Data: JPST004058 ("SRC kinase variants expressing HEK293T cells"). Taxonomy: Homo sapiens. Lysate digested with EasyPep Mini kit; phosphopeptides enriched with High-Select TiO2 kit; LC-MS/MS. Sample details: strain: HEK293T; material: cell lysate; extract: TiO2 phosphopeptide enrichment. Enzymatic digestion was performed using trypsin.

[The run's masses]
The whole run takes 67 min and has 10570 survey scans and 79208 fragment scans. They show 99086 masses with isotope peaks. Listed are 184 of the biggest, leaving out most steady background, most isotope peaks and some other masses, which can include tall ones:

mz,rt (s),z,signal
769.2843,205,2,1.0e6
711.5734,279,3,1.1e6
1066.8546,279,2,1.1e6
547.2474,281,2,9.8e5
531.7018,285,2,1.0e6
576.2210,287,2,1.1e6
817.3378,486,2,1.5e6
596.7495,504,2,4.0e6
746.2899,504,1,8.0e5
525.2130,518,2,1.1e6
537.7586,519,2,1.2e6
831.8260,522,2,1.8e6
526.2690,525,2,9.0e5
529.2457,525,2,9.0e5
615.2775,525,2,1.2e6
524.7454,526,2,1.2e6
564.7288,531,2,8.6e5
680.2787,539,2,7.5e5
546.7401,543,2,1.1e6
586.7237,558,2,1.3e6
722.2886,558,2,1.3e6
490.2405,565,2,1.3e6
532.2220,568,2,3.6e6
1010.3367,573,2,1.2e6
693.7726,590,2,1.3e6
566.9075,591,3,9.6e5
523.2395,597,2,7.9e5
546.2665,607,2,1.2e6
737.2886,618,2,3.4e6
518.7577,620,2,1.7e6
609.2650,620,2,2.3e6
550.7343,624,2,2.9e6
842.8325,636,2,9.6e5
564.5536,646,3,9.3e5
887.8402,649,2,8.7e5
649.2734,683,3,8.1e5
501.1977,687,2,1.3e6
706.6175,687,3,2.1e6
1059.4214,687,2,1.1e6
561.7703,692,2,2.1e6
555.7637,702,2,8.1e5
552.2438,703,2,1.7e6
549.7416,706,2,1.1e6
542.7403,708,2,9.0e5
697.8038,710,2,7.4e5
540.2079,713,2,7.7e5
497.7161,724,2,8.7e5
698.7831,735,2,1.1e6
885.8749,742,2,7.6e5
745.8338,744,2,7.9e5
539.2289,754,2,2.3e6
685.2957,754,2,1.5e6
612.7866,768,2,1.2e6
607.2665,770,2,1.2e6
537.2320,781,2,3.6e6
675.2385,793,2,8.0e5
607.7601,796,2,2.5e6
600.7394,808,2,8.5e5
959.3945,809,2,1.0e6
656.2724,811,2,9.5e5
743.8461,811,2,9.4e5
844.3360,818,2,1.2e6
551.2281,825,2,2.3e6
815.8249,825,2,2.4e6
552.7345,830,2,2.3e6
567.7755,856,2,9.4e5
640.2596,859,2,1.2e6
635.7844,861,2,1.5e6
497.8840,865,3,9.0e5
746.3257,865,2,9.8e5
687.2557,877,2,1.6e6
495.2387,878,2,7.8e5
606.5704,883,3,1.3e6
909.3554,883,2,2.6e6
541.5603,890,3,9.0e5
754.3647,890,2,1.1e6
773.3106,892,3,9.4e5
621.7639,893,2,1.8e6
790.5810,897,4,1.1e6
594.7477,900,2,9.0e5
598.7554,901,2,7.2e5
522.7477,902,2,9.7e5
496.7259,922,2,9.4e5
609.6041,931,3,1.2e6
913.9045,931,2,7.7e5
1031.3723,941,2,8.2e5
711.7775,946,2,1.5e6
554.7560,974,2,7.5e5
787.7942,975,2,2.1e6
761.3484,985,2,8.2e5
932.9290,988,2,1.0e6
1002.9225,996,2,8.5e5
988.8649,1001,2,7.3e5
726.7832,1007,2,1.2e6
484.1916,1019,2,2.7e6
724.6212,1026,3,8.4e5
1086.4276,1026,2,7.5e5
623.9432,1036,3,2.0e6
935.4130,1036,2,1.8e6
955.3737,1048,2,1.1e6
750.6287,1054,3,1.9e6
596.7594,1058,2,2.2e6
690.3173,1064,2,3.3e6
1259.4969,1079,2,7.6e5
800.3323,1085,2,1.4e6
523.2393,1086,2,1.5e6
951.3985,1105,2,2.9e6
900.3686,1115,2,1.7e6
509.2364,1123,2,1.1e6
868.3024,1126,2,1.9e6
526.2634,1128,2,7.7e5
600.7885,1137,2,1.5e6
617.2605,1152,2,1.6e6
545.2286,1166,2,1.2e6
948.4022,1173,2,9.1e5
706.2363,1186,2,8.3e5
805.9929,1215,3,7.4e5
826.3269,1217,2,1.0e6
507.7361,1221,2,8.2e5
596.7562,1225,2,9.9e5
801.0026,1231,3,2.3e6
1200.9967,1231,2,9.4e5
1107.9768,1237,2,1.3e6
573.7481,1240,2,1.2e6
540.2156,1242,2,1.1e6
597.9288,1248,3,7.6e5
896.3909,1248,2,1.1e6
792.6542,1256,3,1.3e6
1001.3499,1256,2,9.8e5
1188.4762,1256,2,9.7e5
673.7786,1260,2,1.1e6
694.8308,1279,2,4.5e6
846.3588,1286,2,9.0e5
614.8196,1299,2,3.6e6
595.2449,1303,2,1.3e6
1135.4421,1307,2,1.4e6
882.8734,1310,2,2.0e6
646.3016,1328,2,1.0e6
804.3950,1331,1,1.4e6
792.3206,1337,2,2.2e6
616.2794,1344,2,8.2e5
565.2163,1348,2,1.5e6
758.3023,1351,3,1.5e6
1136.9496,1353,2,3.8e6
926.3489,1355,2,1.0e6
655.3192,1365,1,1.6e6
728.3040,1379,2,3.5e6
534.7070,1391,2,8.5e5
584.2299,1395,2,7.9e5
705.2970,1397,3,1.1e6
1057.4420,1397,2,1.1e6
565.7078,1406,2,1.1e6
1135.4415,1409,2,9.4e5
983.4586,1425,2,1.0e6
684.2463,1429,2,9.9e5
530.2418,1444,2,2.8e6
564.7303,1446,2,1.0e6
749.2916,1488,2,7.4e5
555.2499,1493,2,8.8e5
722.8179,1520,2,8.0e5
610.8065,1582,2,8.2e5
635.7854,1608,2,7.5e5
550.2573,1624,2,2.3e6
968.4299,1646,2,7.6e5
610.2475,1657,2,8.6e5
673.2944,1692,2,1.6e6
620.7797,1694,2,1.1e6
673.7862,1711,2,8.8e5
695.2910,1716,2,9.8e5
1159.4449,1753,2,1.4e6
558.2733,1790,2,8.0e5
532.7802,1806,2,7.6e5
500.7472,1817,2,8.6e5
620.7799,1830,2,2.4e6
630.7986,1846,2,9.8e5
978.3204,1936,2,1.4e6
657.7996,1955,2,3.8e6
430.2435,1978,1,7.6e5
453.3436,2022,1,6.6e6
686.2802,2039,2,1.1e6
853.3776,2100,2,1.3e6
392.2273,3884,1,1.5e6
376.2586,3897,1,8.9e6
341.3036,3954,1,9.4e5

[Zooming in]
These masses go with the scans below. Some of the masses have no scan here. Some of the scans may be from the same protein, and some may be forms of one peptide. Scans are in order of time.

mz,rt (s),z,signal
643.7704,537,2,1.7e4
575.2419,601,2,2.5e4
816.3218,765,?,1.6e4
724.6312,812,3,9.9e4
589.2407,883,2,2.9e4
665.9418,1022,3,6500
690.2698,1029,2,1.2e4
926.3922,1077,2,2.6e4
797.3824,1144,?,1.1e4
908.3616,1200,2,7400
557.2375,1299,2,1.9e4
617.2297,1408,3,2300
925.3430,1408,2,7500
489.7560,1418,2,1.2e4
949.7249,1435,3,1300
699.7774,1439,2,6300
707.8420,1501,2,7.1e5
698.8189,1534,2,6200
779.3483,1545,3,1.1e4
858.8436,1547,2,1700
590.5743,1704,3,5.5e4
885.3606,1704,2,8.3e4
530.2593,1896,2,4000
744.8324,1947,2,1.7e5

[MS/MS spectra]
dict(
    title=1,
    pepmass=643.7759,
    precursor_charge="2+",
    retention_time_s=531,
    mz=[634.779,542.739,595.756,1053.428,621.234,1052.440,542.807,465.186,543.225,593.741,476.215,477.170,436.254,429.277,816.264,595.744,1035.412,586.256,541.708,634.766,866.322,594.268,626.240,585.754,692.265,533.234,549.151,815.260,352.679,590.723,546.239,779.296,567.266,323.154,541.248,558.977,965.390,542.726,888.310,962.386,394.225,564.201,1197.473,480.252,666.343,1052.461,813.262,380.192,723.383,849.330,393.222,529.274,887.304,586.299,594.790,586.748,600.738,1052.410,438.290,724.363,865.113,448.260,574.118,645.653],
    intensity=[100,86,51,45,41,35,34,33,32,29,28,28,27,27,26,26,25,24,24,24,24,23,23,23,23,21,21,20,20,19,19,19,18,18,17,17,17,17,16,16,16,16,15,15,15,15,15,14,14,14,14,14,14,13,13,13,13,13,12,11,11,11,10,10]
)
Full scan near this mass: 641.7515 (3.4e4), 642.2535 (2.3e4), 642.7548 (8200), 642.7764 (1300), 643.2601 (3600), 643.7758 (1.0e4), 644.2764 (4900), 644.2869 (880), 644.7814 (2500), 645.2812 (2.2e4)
Assigned peaks: 477.17 y3, 564.20 y4, 621.23 y5, 692.27 y6, 779.30 y7, 866.32 y8, 965.39 y9, 1052.44 y10, 1035.41 y10-NH3, 594.79 p-H3PO4++, 634.77 p-H2O++
Best candidate: PHSVSSAGSSY[+79.9663]K (confidence 0.99)
Source protein: Ubinuclein-1 (UBN1, Q9NPG3)

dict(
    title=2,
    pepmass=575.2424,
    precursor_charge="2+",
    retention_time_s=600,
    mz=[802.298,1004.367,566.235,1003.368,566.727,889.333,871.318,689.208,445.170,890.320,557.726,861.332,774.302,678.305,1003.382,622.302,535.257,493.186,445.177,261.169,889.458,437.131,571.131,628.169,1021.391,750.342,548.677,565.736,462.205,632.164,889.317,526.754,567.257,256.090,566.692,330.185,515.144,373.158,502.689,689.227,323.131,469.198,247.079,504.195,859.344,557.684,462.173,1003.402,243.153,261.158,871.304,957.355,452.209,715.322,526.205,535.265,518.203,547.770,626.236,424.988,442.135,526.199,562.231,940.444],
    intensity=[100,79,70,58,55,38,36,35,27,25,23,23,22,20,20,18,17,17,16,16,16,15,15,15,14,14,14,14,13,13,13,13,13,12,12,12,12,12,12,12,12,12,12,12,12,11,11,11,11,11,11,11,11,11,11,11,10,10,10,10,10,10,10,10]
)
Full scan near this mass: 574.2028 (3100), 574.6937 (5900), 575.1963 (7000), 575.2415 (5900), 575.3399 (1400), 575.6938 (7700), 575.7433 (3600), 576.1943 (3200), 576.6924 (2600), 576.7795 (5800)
Assigned peaks: 261.16 y2, 750.34 y6, 689.21 b4, 802.30 b5, 889.33 b6, 445.17 b6++, 1003.37 b7, 871.32 b6-H2O, 493.19 b7-H2O++, 774.30 a5, 861.33 a6, 566.24 p-H2O++, 566.73 p-NH3++
Best candidate: Y[+79.9663]REC[+57.0215]LSNK (confidence 0.98)
Source protein: THO complex subunit 5 (THOC5, Q13769)

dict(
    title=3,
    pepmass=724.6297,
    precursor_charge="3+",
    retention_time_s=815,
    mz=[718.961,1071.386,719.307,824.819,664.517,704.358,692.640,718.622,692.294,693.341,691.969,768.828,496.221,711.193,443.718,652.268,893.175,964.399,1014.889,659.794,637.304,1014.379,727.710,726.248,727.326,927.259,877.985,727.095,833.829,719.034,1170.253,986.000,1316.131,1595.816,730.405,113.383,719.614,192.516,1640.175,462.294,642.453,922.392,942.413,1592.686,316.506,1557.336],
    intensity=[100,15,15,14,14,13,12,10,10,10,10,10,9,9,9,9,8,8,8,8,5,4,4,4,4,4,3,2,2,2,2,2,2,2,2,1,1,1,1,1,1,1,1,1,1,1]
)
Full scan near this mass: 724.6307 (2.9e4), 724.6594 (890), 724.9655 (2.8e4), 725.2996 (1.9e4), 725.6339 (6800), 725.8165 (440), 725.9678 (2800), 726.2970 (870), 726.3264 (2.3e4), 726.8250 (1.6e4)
Assigned peaks: no assignments
Best candidate: no peptide assigned

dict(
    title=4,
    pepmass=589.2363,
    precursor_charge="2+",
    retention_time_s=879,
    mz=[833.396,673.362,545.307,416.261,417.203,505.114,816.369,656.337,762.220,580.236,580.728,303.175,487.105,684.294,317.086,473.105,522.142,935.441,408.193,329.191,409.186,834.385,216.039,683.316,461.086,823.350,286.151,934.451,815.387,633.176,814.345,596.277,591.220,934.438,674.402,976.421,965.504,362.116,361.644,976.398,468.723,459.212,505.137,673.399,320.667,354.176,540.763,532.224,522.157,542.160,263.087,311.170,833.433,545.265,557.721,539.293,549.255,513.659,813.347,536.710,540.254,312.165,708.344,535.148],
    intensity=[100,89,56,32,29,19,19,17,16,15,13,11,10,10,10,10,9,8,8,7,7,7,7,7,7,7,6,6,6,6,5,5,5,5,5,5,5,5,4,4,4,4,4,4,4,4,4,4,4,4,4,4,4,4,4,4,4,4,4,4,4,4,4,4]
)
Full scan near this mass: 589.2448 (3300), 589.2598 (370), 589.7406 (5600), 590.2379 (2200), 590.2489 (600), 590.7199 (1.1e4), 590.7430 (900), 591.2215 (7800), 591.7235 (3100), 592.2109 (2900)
Assigned peaks: 303.18 y2, 416.26 y3, 545.31 y4, 673.36 y5, 833.40 y6, 417.20 y6++, 934.44 y7, 505.11 b3, 633.18 b4, 762.22 b5, 286.15 y2-NH3, 656.34 y5-NH3, 815.39 y6-H2O, 816.37 y6-NH3, 408.19 y6-H2O++, 459.21 y7-NH3++, 487.11 b3-H2O, 216.04 a1, 317.09 a2, 540.25 p-H3PO4++, 580.24 p-H2O++, 580.73 p-NH3++
Best candidate: Y[+79.9663]TC[+57.0215]QELQR (confidence 0.90)
Source protein: THO complex subunit 5 (THOC5, Q13769)

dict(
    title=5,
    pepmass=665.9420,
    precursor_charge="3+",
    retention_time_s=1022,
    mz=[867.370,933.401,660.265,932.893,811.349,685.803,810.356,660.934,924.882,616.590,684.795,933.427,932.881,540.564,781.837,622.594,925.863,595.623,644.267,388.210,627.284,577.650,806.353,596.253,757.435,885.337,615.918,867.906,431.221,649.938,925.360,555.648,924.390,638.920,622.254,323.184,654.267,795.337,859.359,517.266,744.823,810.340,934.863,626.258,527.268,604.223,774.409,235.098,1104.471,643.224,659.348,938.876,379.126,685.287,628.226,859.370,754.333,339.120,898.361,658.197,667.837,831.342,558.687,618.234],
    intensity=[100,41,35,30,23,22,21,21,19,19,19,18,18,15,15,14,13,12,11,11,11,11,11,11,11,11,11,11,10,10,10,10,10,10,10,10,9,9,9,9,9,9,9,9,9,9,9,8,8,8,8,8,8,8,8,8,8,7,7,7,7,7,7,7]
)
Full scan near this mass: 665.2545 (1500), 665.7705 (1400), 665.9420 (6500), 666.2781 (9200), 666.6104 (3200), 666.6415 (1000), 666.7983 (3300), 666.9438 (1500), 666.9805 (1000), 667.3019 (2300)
Assigned peaks: 323.18 y5++, 774.41 y6, 431.22 y7++, 1104.47 y8, 684.80 y10++, 781.84 y12++, 810.34 y13++, 540.56 y13+++, 867.37 y14++, 932.89 y15++, 628.23 b6, 925.36 b15++, 744.82 y11-NH3++, 924.39 y15-NH3++, 235.10 a2, 660.27 p-NH3+++, 925.86 b15++ iso1, 933.40 y15++ iso1
Best candidate: MMNGGHYTY[+79.9663]SENRVEK (confidence 0.80); or MMNGGHY[+79.9663]TYSENRVEK (confidence 0.15)
The site of the modification is ambiguous.
Source protein: Parkinson disease protein 7 (PARK7, Q99497)

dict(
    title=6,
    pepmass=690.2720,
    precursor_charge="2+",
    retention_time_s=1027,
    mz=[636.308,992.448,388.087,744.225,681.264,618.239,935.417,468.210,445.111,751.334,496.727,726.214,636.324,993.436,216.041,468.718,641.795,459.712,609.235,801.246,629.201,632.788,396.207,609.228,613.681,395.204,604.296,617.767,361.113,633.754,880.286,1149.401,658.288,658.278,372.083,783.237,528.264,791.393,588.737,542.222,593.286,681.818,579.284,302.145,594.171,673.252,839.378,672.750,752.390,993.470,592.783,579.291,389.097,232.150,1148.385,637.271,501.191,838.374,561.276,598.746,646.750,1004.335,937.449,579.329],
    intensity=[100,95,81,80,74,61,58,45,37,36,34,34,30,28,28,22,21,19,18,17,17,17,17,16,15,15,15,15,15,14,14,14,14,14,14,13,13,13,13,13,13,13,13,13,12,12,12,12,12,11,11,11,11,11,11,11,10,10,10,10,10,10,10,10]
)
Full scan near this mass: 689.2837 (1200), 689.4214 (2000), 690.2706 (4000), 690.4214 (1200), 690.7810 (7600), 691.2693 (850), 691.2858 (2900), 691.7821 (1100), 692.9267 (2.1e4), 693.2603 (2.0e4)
Assigned peaks: 395.20 y3, 579.29 y5, 636.31 y6, 751.33 y7, 838.37 y8, 935.42 y9, 468.21 y9++, 992.45 y10, 496.73 y10++, 618.24 y11++, 646.75 y12++, 388.09 b3, 445.11 b4, 629.20 b6, 744.23 b7, 801.25 b8, 1148.39 b11, 561.28 y5-H2O, 609.24 y11-H2O++, 726.21 b7-H2O, 783.24 b8-H2O, 880.29 b9-H2O, 681.26 p-H2O++, 216.04 immonium Y(ph)
Best candidate: SGY[+79.9663]GPSDGPSYGR (confidence 0.99)
Source protein: BAG family molecular chaperone regulator 4 (BAG4, O95429)

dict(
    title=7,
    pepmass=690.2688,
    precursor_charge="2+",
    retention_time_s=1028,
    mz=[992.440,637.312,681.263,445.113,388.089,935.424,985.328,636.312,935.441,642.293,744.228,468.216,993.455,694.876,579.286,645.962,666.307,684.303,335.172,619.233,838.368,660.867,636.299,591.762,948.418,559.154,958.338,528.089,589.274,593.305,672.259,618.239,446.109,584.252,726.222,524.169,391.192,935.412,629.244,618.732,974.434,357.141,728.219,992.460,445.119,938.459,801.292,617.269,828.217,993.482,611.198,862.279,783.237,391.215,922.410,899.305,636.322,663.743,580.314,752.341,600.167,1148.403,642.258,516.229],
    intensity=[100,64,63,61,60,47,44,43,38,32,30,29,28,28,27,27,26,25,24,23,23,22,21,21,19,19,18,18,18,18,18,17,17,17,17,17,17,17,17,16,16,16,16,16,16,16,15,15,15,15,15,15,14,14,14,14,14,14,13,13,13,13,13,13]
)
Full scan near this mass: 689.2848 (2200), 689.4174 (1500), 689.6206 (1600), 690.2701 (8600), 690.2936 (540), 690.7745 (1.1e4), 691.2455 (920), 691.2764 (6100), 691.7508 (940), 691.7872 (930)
Same precursor as scan 6 and at about the same time. Recurring here: that scan's b11, y5, y6, y8, y9, y9++, y10 and y11++.
Assigned peaks: 579.29 y5, 636.31 y6, 838.37 y8, 935.42 y9, 468.22 y9++, 992.44 y10, 618.24 y11++, 388.09 b3, 445.11 b4, 744.23 b7, 985.33 b10, 1148.40 b11, 974.43 y10-H2O, 726.22 b7-H2O, 783.24 b8-H2O, 681.26 p-H2O++, 357.14 internal-GPSD
Best candidate: SGY[+79.9663]GPSDGPSYGR (confidence 0.99)
Source protein: BAG family molecular chaperone regulator 4 (BAG4, O95429)

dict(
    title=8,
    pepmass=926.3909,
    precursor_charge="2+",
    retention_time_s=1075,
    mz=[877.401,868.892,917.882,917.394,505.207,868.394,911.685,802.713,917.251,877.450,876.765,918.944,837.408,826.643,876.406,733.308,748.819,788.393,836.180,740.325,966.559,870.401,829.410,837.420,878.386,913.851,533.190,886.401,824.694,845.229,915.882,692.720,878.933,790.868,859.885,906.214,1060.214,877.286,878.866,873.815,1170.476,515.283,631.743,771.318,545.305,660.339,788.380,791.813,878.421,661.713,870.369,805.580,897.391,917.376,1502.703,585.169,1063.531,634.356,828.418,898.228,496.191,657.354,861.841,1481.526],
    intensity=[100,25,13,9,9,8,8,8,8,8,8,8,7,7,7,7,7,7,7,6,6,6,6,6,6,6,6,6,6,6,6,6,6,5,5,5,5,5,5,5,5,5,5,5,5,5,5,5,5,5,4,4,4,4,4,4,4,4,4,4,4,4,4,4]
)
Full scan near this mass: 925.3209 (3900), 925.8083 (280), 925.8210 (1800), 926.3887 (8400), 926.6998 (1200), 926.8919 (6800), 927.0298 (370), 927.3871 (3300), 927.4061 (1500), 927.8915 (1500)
Assigned peaks: 545.31 y5, 660.34 y6, 788.39 y7, 1170.48 y10, 897.39 b8, 1481.53 b13, 790.87 y14-NH3++, 877.40 p-H3PO4++, 917.38 p-H2O++, 917.88 p-NH3++
Best candidate: S[+79.9663]SARLSQSS[+79.9663]QDSSPVR (confidence 0.30); or SS[+79.9663]ARLSQSS[+79.9663]QDSSPVR (confidence 0.25); or SSARLS[+79.9663]QSS[+79.9663]QDSSPVR (confidence 0.15); or SSARLSQS[+79.9663]S[+79.9663]QDSSPVR (confidence 0.05)
The site of the modification is ambiguous.
Source protein: Histone acetyltransferase KAT7 (KAT7, O95251), if the peptide is right

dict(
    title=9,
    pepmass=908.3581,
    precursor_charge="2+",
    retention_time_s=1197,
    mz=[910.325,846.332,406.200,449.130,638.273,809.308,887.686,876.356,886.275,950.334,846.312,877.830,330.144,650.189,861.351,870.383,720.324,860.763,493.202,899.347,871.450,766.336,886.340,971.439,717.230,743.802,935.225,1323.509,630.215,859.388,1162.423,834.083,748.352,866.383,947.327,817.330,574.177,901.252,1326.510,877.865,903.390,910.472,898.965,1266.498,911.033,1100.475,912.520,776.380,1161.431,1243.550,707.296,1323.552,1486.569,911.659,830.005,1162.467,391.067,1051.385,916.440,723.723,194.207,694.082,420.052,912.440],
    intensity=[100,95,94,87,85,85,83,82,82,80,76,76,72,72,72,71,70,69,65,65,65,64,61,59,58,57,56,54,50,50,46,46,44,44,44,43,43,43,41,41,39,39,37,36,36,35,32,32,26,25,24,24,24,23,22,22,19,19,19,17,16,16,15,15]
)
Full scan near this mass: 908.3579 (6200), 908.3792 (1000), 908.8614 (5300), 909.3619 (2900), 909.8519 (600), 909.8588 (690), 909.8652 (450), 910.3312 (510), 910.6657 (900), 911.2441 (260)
Assigned peaks: 406.20 y4, 950.33 y8, 1051.39 y9, 1266.50 y11, 1323.51 y12, 1486.57 y13, 809.31 y14++, 330.14 b3, 493.20 b4, 866.38 b8, 886.34 y8-CH4SO, 1161.43 y10-H2O, 1162.42 y10-NH3, 876.36 p-CH4SO++, 899.35 p-H2O++
Best candidate: TPMYGSQTPM[+15.9949]Y[+79.9663]GSGSR (confidence 0.90)
Source protein: Transcription elongation factor SPT5 (SUPT5H, O00267)

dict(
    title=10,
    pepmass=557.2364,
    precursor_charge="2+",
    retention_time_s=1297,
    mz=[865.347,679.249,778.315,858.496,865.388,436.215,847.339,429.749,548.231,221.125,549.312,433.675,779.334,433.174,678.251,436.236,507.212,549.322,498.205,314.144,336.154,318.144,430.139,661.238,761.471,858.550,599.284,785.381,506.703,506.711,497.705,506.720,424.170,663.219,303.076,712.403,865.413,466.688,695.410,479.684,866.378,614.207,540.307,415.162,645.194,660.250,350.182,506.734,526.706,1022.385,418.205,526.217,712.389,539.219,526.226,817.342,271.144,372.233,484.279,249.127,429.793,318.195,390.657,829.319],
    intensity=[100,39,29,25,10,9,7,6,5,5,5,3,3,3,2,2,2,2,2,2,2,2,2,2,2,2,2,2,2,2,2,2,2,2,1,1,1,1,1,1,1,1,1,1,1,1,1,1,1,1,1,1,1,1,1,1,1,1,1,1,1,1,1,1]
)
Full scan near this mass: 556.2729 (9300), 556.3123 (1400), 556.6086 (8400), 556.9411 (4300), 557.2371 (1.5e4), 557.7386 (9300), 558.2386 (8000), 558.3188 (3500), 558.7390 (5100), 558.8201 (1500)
Assigned peaks: 436.22 y4, 679.25 y5, 778.32 y6, 865.35 y7, 433.17 y7++, 506.71 y8++, 249.13 b2, 336.15 b3, 678.25 b5, 418.21 y4-H2O, 661.24 y5-H2O, 847.34 y7-H2O, 424.17 y7-H2O++, 497.71 y8-H2O++, 498.21 y8-NH3++, 318.14 b3-H2O, 660.25 b5-H2O, 221.13 a2, 548.23 p-H2O++, 430.14 internal-SVY[+79.9663]
Best candidate: TFSVY[+79.9663]SSSR (confidence 0.99)
Source protein: Vacuolar protein sorting-associated protein 51 homolog (VPS51, Q9UID3)

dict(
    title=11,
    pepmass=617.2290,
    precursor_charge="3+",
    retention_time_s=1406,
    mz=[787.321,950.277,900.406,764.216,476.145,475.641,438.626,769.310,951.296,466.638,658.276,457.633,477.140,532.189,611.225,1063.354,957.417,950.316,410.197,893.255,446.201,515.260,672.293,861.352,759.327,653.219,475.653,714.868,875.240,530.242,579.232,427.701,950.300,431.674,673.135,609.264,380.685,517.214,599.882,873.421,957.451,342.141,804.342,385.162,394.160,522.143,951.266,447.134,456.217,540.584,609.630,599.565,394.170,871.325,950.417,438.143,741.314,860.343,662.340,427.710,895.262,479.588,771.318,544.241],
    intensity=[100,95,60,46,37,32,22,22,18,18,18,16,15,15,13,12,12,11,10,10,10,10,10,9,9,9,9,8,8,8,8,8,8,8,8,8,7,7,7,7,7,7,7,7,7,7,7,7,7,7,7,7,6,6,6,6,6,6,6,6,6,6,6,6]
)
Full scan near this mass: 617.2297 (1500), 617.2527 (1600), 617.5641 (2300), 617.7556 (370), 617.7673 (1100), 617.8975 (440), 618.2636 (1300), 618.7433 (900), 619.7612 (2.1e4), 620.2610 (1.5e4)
Assigned peaks: 764.22 y4, 893.26 y5, 447.13 y5++, 950.28 y6, 475.64 y6++, 1063.35 y7, 532.19 y7++, 658.28 b5, 787.32 b6, 394.16 b6++, 900.41 b7, 957.42 b8, 875.24 y5-H2O, 438.63 y5-NH3++, 466.64 y6-H2O++, 769.31 b6-H2O, 385.16 b6-H2O++, 759.33 a6, 611.23 p-H2O+++, 673.14 internal-GEY[+79.9663]Y[+79.9663], 476.15 y6++ iso1
Best candidate: DQREEELGEY[+79.9663]Y[+79.9663]MK (confidence 0.90)
Source protein: Transcription elongation factor SPT5 (SUPT5H, O00267)

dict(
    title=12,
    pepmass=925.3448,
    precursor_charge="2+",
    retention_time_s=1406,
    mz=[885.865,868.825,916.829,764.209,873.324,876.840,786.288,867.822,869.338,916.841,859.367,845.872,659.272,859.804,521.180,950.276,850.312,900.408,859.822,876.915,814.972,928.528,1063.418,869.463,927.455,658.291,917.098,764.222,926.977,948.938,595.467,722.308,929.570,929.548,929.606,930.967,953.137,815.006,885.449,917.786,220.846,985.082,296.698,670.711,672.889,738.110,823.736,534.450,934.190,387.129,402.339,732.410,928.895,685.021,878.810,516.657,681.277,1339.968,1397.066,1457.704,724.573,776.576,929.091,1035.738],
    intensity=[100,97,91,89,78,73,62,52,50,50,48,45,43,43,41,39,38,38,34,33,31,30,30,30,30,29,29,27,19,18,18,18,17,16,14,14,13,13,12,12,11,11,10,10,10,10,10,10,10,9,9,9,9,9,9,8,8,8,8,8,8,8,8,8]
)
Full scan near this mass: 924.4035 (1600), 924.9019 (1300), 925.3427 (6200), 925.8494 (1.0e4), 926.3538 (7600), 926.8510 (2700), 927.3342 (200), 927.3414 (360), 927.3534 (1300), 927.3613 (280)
Same neutral mass as scan 11, in a different charge state and at about the same time. Recurring here: that scan's b5, b7, y4 and y6.
Assigned peaks: 521.18 y3, 764.21 y4, 950.28 y6, 867.82 y12++, 658.29 b5, 900.41 b7, 916.83 p-NH3++
Best candidate: DQREEELGEY[+79.9663]Y[+79.9663]MK (confidence 0.90)
Source protein: Transcription elongation factor SPT5 (SUPT5H, O00267)

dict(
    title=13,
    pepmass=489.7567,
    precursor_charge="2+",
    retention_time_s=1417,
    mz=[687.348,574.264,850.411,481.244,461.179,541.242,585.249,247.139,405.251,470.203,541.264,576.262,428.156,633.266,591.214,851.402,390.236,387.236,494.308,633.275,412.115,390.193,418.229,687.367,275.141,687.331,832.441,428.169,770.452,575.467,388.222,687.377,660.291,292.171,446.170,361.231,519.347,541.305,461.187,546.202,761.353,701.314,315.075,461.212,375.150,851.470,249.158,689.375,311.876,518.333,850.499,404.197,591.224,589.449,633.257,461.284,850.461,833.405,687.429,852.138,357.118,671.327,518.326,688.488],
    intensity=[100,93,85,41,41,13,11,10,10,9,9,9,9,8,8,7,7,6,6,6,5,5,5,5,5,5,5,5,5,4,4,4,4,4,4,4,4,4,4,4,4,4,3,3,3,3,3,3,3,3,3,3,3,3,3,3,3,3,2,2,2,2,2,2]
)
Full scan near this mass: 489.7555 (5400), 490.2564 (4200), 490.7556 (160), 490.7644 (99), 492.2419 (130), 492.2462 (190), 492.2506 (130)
Assigned peaks: 461.18 y3, 574.26 y4, 687.35 y5, 850.41 y6, 405.25 b3, 518.33 b4, 275.14 b2-NH3, 387.24 b3-H2O, 388.22 b3-NH3, 481.24 p-NH3++, 315.08 internal-Y[+79.9663]A, 357.12 internal-IY[+79.9663], 390.24 internal-YII, 428.16 internal-IY[+79.9663]A, 470.20 internal-IIY[+79.9663], 541.24 internal-IIY[+79.9663]A, 633.27 internal-YIIY[+79.9663]
Best candidate: KYIIY[+79.9663]AK (confidence 0.99)
Source protein: DNA replication licensing factor MCM2 (MCM2, P49736)

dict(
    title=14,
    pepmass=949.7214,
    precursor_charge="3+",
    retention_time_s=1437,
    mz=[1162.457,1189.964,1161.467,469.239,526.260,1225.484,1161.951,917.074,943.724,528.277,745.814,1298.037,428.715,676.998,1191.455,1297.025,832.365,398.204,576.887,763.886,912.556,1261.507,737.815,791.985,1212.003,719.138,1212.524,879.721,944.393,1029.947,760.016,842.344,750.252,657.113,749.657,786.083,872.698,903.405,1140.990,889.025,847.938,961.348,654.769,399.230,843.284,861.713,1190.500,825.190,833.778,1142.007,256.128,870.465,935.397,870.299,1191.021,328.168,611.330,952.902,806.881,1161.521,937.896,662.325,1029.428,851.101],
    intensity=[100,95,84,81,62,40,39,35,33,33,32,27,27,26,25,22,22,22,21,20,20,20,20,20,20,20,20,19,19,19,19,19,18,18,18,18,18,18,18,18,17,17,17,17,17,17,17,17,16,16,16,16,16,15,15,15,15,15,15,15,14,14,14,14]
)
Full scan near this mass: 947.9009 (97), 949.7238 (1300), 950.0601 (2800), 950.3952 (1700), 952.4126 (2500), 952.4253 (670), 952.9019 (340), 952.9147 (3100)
Assigned peaks: 745.81 y13++, 1029.43 y20++, 1189.96 y23++, 1225.48 y24++, 256.13 b3, 398.20 b5, 469.24 b6, 526.26 b7, 944.39 b11, 611.33 y5-NH3, 903.41 y18-H3PO4++, 1212.00 y25-H3PO4++, 943.72 p-H2O+++
Best candidate: [+42.0106]-AAAAAAGPS[+79.9663]PGSGPGDS[+79.9663]PEGPEGEAPERR (confidence 0.85)
Source protein: Vacuolar protein sorting-associated protein 51 homolog (VPS51, Q9UID3)

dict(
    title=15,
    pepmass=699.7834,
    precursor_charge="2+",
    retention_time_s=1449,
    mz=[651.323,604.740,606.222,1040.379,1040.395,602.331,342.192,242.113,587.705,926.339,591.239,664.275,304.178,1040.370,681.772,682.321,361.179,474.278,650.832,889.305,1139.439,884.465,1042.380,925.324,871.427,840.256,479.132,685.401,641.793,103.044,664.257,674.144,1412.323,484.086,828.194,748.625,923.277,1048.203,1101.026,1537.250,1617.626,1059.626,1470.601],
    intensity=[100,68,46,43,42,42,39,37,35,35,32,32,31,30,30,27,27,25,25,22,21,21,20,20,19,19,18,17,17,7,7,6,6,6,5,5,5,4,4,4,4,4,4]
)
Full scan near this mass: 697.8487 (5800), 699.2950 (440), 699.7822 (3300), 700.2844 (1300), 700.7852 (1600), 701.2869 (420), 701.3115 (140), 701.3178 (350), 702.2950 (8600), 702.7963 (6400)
Assigned peaks: 361.18 y3, 682.32 y6, 1040.37 y8, 1139.44 y9, 664.26 y11++, 604.74 y10-H2O++, 242.11 b3-H2O
Best candidate: ATSVDY[+79.9663]SSFADR (confidence 0.90)
Source protein: Isoform 2 of C2 domain-containing protein 5 (C2CD5, Q86YS7-2)

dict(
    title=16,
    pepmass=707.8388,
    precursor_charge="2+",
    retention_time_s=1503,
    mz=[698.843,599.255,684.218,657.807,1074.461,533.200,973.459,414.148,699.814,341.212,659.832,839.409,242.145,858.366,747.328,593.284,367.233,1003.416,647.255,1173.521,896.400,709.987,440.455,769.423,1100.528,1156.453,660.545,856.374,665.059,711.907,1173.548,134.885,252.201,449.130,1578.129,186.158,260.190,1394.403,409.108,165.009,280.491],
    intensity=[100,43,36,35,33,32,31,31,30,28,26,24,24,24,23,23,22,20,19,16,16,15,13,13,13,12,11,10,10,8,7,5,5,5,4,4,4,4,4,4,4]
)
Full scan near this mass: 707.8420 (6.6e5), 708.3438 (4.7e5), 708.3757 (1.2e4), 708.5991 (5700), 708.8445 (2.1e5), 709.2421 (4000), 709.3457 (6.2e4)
Assigned peaks: 647.26 y4, 1003.42 y7, 1074.46 y8, 1173.52 y9, 242.15 b2, 341.21 b3, 856.37 y6-H2O, 698.84 p-H2O++
Best candidate: QLVAEQVTY[+79.9663]QR (confidence 0.90)
Source protein: DNA replication licensing factor MCM2 (MCM2, P49736)

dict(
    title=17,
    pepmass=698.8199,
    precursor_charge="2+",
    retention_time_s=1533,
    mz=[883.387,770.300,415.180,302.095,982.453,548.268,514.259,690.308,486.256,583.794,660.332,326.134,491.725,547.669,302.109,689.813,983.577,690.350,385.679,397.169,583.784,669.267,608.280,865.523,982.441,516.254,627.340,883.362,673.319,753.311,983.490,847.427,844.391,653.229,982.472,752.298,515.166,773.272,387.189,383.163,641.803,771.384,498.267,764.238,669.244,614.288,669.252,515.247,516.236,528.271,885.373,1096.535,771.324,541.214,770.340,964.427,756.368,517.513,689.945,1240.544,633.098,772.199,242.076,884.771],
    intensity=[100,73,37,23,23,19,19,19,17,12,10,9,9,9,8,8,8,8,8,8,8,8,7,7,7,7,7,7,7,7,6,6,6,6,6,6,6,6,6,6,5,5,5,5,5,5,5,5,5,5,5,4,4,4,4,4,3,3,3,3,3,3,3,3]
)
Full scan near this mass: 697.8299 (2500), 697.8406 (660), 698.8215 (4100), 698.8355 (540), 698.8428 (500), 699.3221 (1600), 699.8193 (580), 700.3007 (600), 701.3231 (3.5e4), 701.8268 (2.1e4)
Assigned peaks: 669.25 y4, 770.30 y5, 883.39 y6, 982.45 y7, 491.73 y7++, 548.27 y8++, 583.79 y9++, 302.10 b3, 415.18 b4, 514.26 b5, 627.34 b6, 515.17 y3-NH3, 752.30 y5-H2O, 964.43 y7-H2O, 397.17 b4-H2O, 847.43 b8-H2O, 387.19 a4, 486.26 a5, 689.81 p-H2O++, 690.31 p-NH3++
Best candidate: DDALVITHY[+79.9663]NR (confidence 0.99)
Source protein: Zinc finger protein ZPR1 (ZPR1, O75312)

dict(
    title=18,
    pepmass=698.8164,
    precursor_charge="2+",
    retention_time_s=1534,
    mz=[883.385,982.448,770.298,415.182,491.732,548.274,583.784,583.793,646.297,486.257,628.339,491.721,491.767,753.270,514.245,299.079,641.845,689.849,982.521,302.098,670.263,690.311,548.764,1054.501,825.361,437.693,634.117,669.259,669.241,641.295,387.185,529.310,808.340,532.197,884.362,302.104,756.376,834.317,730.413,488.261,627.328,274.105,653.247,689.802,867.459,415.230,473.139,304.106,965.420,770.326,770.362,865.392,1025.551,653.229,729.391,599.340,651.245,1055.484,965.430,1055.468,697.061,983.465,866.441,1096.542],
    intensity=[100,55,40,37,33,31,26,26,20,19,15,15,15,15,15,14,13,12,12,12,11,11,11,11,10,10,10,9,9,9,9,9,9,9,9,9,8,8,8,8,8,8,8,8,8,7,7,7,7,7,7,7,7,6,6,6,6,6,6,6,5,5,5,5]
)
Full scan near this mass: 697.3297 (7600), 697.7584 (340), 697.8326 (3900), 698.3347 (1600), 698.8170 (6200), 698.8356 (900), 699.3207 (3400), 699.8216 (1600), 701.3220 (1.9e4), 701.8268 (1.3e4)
The same precursor as scan 17 and at about the same time. Shared peaks include scan 17's b6, y4, y5, y6, y7, y7++, y8++ and y9++.
Assigned peaks: 532.20 y3, 669.26 y4, 770.30 y5, 883.39 y6, 982.45 y7, 491.73 y7++, 548.27 y8++, 583.79 y9++, 641.30 y10++, 302.10 b3, 415.18 b4, 514.25 b5, 627.33 b6, 651.25 y4-H2O, 753.27 y5-NH3, 965.42 y7-NH3, 274.11 a3, 387.19 a4, 486.26 a5, 599.34 a6, 689.80 p-H2O++, 690.31 p-NH3++
Best candidate: DDALVITHY[+79.9663]NR (confidence 0.99)
Source protein: Zinc finger protein ZPR1 (ZPR1, O75312)

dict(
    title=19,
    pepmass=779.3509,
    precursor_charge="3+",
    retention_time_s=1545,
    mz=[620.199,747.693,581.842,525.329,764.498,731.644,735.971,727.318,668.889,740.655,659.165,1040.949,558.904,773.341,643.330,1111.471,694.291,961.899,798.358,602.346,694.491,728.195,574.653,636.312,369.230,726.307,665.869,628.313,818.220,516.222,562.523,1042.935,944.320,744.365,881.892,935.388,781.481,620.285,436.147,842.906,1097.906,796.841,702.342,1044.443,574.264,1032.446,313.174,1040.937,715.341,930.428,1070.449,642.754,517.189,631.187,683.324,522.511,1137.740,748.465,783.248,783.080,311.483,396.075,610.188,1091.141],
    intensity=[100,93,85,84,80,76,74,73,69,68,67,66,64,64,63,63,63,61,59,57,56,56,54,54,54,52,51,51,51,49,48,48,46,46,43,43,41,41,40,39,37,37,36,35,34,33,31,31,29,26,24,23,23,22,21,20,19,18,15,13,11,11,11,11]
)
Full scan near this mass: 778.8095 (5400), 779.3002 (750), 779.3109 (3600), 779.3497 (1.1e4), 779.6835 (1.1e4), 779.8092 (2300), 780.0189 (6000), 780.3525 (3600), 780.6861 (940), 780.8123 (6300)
Assigned peaks: 796.84 y13++, 881.89 y15++, 961.90 y16++, 1040.94 y18++, 694.29 y18+++, 727.32 y19+++, 574.26 b6, 744.37 b8, 930.43 b10, 517.19 y8-NH3++, 1032.45 y18-NH3++, 935.39 b17-NH3++, 1042.94 b19-H2O++, 773.34 p-H2O+++
Best candidate: VGVGTC[+57.0215]GIADKPMTQY[+79.9663]QDTSK (confidence 0.80)
Source protein: Survival of motor neuron-related-splicing factor 30 (SMNDC1, O75940), if the peptide is right

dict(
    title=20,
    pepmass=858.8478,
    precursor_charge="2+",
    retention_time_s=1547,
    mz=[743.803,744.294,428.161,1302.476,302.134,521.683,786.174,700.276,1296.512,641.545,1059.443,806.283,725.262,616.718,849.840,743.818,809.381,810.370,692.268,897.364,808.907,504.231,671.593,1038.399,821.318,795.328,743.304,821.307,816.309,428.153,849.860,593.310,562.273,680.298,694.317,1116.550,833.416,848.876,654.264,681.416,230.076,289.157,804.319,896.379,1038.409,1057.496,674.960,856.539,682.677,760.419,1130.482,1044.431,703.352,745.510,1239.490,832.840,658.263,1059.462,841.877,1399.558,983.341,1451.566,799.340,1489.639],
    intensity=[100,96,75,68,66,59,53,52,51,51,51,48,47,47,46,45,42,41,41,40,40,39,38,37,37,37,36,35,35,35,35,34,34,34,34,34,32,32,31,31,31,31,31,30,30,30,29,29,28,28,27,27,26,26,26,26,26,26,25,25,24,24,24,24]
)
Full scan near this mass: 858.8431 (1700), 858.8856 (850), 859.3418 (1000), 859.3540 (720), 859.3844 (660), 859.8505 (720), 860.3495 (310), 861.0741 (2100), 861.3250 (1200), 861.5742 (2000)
Assigned peaks: 680.30 y6, 795.33 y7, 896.38 y8, 1059.44 y9, 1302.48 y10, 743.80 y12++, 302.13 b3, 821.31 b6, 849.84 p-H2O++
Best candidate: TEALY[+79.9663]YTDDTAM[+15.9949]AR (confidence 0.99)
Source protein: ADP-ribosylhydrolase ARH3 (ADPRS, Q9NX46)

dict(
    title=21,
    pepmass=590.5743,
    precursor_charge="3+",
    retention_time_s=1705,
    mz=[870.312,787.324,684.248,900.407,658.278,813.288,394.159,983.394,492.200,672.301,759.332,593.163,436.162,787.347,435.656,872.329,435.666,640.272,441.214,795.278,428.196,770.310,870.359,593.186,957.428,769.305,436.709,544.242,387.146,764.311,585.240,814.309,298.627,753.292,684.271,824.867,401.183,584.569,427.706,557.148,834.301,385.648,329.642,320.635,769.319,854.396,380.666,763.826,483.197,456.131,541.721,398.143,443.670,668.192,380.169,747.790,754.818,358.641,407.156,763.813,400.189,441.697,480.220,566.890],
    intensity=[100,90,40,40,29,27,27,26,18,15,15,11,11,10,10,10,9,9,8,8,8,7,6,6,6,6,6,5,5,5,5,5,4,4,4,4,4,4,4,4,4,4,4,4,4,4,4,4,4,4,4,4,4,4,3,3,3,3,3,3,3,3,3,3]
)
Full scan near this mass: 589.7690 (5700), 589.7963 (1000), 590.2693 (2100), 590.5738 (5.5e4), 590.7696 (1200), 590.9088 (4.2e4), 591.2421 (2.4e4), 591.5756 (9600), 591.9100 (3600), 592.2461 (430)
Compared with scan 11, this peptide measures about 79.96 Da lighter. Shared peaks include that scan's b5, b6, b6++, b7 and b8. Moved by the same mass, divided by the ion's charge: that scan's y4 to 684.25, y5 to 813.29, y5++ to 407.16, y6 to 870.31, y6++ to 435.66.
Assigned peaks: 441.21 y3, 684.25 y4, 813.29 y5, 407.16 y5++, 870.31 y6, 435.66 y6++, 983.39 y7, 492.20 y7++, 763.81 y11++, 400.19 b3, 658.28 b5, 329.64 b5++, 787.32 b6, 394.16 b6++, 900.41 b7, 957.43 b8, 795.28 y5-H2O, 398.14 y5-H2O++, 483.20 y7-H2O++, 754.82 y11-H2O++, 640.27 b5-H2O, 320.64 b5-H2O++, 769.31 b6-H2O, 770.31 b6-NH3, 385.65 b6-NH3++, 441.70 b7-H2O++, 584.57 p-H2O+++, 593.16 internal-GEY[+79.9663]Y, 436.16 y6++ iso1, 764.31 y11++ iso1
Best candidate: DQREEELGEY[+79.9663]YMK (confidence 0.90); or DQREEELGEYY[+79.9663]MK (confidence 0.05)
The site of the modification is ambiguous.
Source protein: Transcription elongation factor SPT5 (SUPT5H, O00267)

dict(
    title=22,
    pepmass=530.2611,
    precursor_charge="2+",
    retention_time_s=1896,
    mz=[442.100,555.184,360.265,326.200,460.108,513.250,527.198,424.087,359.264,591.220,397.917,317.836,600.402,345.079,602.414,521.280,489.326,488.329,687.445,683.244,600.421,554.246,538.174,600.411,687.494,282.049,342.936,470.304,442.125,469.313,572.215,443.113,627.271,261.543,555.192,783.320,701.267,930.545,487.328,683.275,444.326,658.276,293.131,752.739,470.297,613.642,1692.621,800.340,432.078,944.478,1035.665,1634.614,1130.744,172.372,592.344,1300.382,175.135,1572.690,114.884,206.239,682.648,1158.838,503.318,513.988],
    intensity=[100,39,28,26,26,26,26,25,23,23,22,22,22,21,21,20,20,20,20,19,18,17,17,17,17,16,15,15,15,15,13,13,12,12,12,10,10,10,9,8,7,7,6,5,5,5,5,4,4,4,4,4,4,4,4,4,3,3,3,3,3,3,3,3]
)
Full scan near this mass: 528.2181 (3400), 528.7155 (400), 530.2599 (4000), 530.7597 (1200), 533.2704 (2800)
Assigned peaks: 359.26 y3, 487.33 y4, 600.41 y5, 687.45 y6, 460.11 b3, 701.27 b5, 800.34 b6, 469.31 y4-H2O, 470.30 y4-NH3, 442.10 b3-H2O, 555.18 b4-H2O, 683.24 b5-H2O, 345.08 a2, 572.22 internal-Y[+79.9663]SLQ
Best candidate: EY[+79.9663]SLQVLK (confidence 0.99)
Source protein: Serine hydroxymethyltransferase, mitochondrial (SHMT2, P34897)

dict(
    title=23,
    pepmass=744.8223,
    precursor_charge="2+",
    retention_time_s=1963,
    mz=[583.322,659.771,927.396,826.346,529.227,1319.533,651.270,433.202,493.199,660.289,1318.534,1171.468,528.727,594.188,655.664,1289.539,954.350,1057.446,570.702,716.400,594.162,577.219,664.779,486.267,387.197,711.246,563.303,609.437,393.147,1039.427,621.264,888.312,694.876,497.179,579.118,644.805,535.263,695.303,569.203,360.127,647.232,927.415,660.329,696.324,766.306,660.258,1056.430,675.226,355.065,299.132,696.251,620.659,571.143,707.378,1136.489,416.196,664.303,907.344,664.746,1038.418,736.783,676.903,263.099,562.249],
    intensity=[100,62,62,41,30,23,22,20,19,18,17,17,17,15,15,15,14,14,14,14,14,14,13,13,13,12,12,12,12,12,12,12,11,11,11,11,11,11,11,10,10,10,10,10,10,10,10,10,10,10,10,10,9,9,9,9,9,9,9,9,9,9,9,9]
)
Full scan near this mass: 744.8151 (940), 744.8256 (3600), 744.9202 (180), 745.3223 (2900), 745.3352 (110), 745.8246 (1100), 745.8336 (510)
Assigned peaks: 486.27 y4, 583.32 y5, 826.35 y6, 927.40 y7, 1056.43 y8, 528.73 y8++, 1171.47 y9, 1318.53 y10, 659.77 y10++, 562.25 b5, 1038.42 y8-H2O, 888.31 b7-H2O, 1319.53 y10 iso1
Best candidate: AVFDETY[+79.9663]PDPVR (confidence 0.99)
Source protein: Alanine--tRNA ligase, cytoplasmic (AARS1, P49588)

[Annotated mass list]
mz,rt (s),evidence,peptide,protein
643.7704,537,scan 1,PHSVSSAGSSY[+79.9663]K,UBN1
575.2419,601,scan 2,Y[+79.9663]REC[+57.0215]LSNK,THOC5
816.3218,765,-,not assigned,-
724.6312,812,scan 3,not assigned,-
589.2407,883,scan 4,Y[+79.9663]TC[+57.0215]QELQR,THOC5
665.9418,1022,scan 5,MMNGGHYTY[+79.9663]SENRVEK (site uncertain),PARK7
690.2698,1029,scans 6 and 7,SGY[+79.9663]GPSDGPSYGR,BAG4
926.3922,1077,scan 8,S[+79.9663]SARLSQSS[+79.9663]QDSSPVR (only a guess),"KAT7, if the peptide is right"
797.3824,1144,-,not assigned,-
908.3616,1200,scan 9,TPMYGSQTPM[+15.9949]Y[+79.9663]GSGSR,SUPT5H
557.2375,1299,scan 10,TFSVY[+79.9663]SSSR,VPS51
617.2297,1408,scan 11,DQREEELGEY[+79.9663]Y[+79.9663]MK,SUPT5H
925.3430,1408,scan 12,DQREEELGEY[+79.9663]Y[+79.9663]MK,SUPT5H
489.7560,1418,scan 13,KYIIY[+79.9663]AK,MCM2
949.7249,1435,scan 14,[+42.0106]-AAAAAAGPS[+79.9663]PGSGPGDS[+79.9663]PEGPEGEAPERR,VPS51
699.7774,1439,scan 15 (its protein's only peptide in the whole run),ATSVDY[+79.9663]SSFADR,C2CD5 (rests on one peptide)
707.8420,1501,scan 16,QLVAEQVTY[+79.9663]QR,MCM2
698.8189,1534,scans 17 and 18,DDALVITHY[+79.9663]NR,ZPR1
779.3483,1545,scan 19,VGVGTC[+57.0215]GIADKPMTQY[+79.9663]QDTSK (uncertain),"SMNDC1, if the peptide is right"
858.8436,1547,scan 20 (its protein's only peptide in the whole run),TEALY[+79.9663]YTDDTAM[+15.9949]AR,ADPRS (rests on one peptide)
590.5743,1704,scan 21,DQREEELGEY[+79.9663]YMK (site uncertain),SUPT5H
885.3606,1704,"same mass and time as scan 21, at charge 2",DQREEELGEY[+79.9663]YMK (site uncertain),SUPT5H
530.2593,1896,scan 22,EY[+79.9663]SLQVLK,SHMT2
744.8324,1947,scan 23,AVFDETY[+79.9663]PDPVR,AARS1

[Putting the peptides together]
- Scans 2 and 4: 2 peptides of THO complex subunit 5 (THOC5, Q13769). These scans cover residues 57-64 and 205-212 of its 683 residues.
- Scans 9, 11, 12 and 21: 2 peptides of Transcription elongation factor SPT5 (SUPT5H, O00267). These scans cover residues 131-143 and 768-783 of its 1087 residues.
- Scans 10 and 14: 2 peptides of Vacuolar protein sorting-associated protein 51 homolog (VPS51, Q9UID3). These scans cover residues 2-30 and 647-655 of its 782 residues.
- Scans 13 and 16: 2 peptides of DNA replication licensing factor MCM2 (MCM2, P49736). These scans cover residues 722-728 and 838-848 of its 904 residues.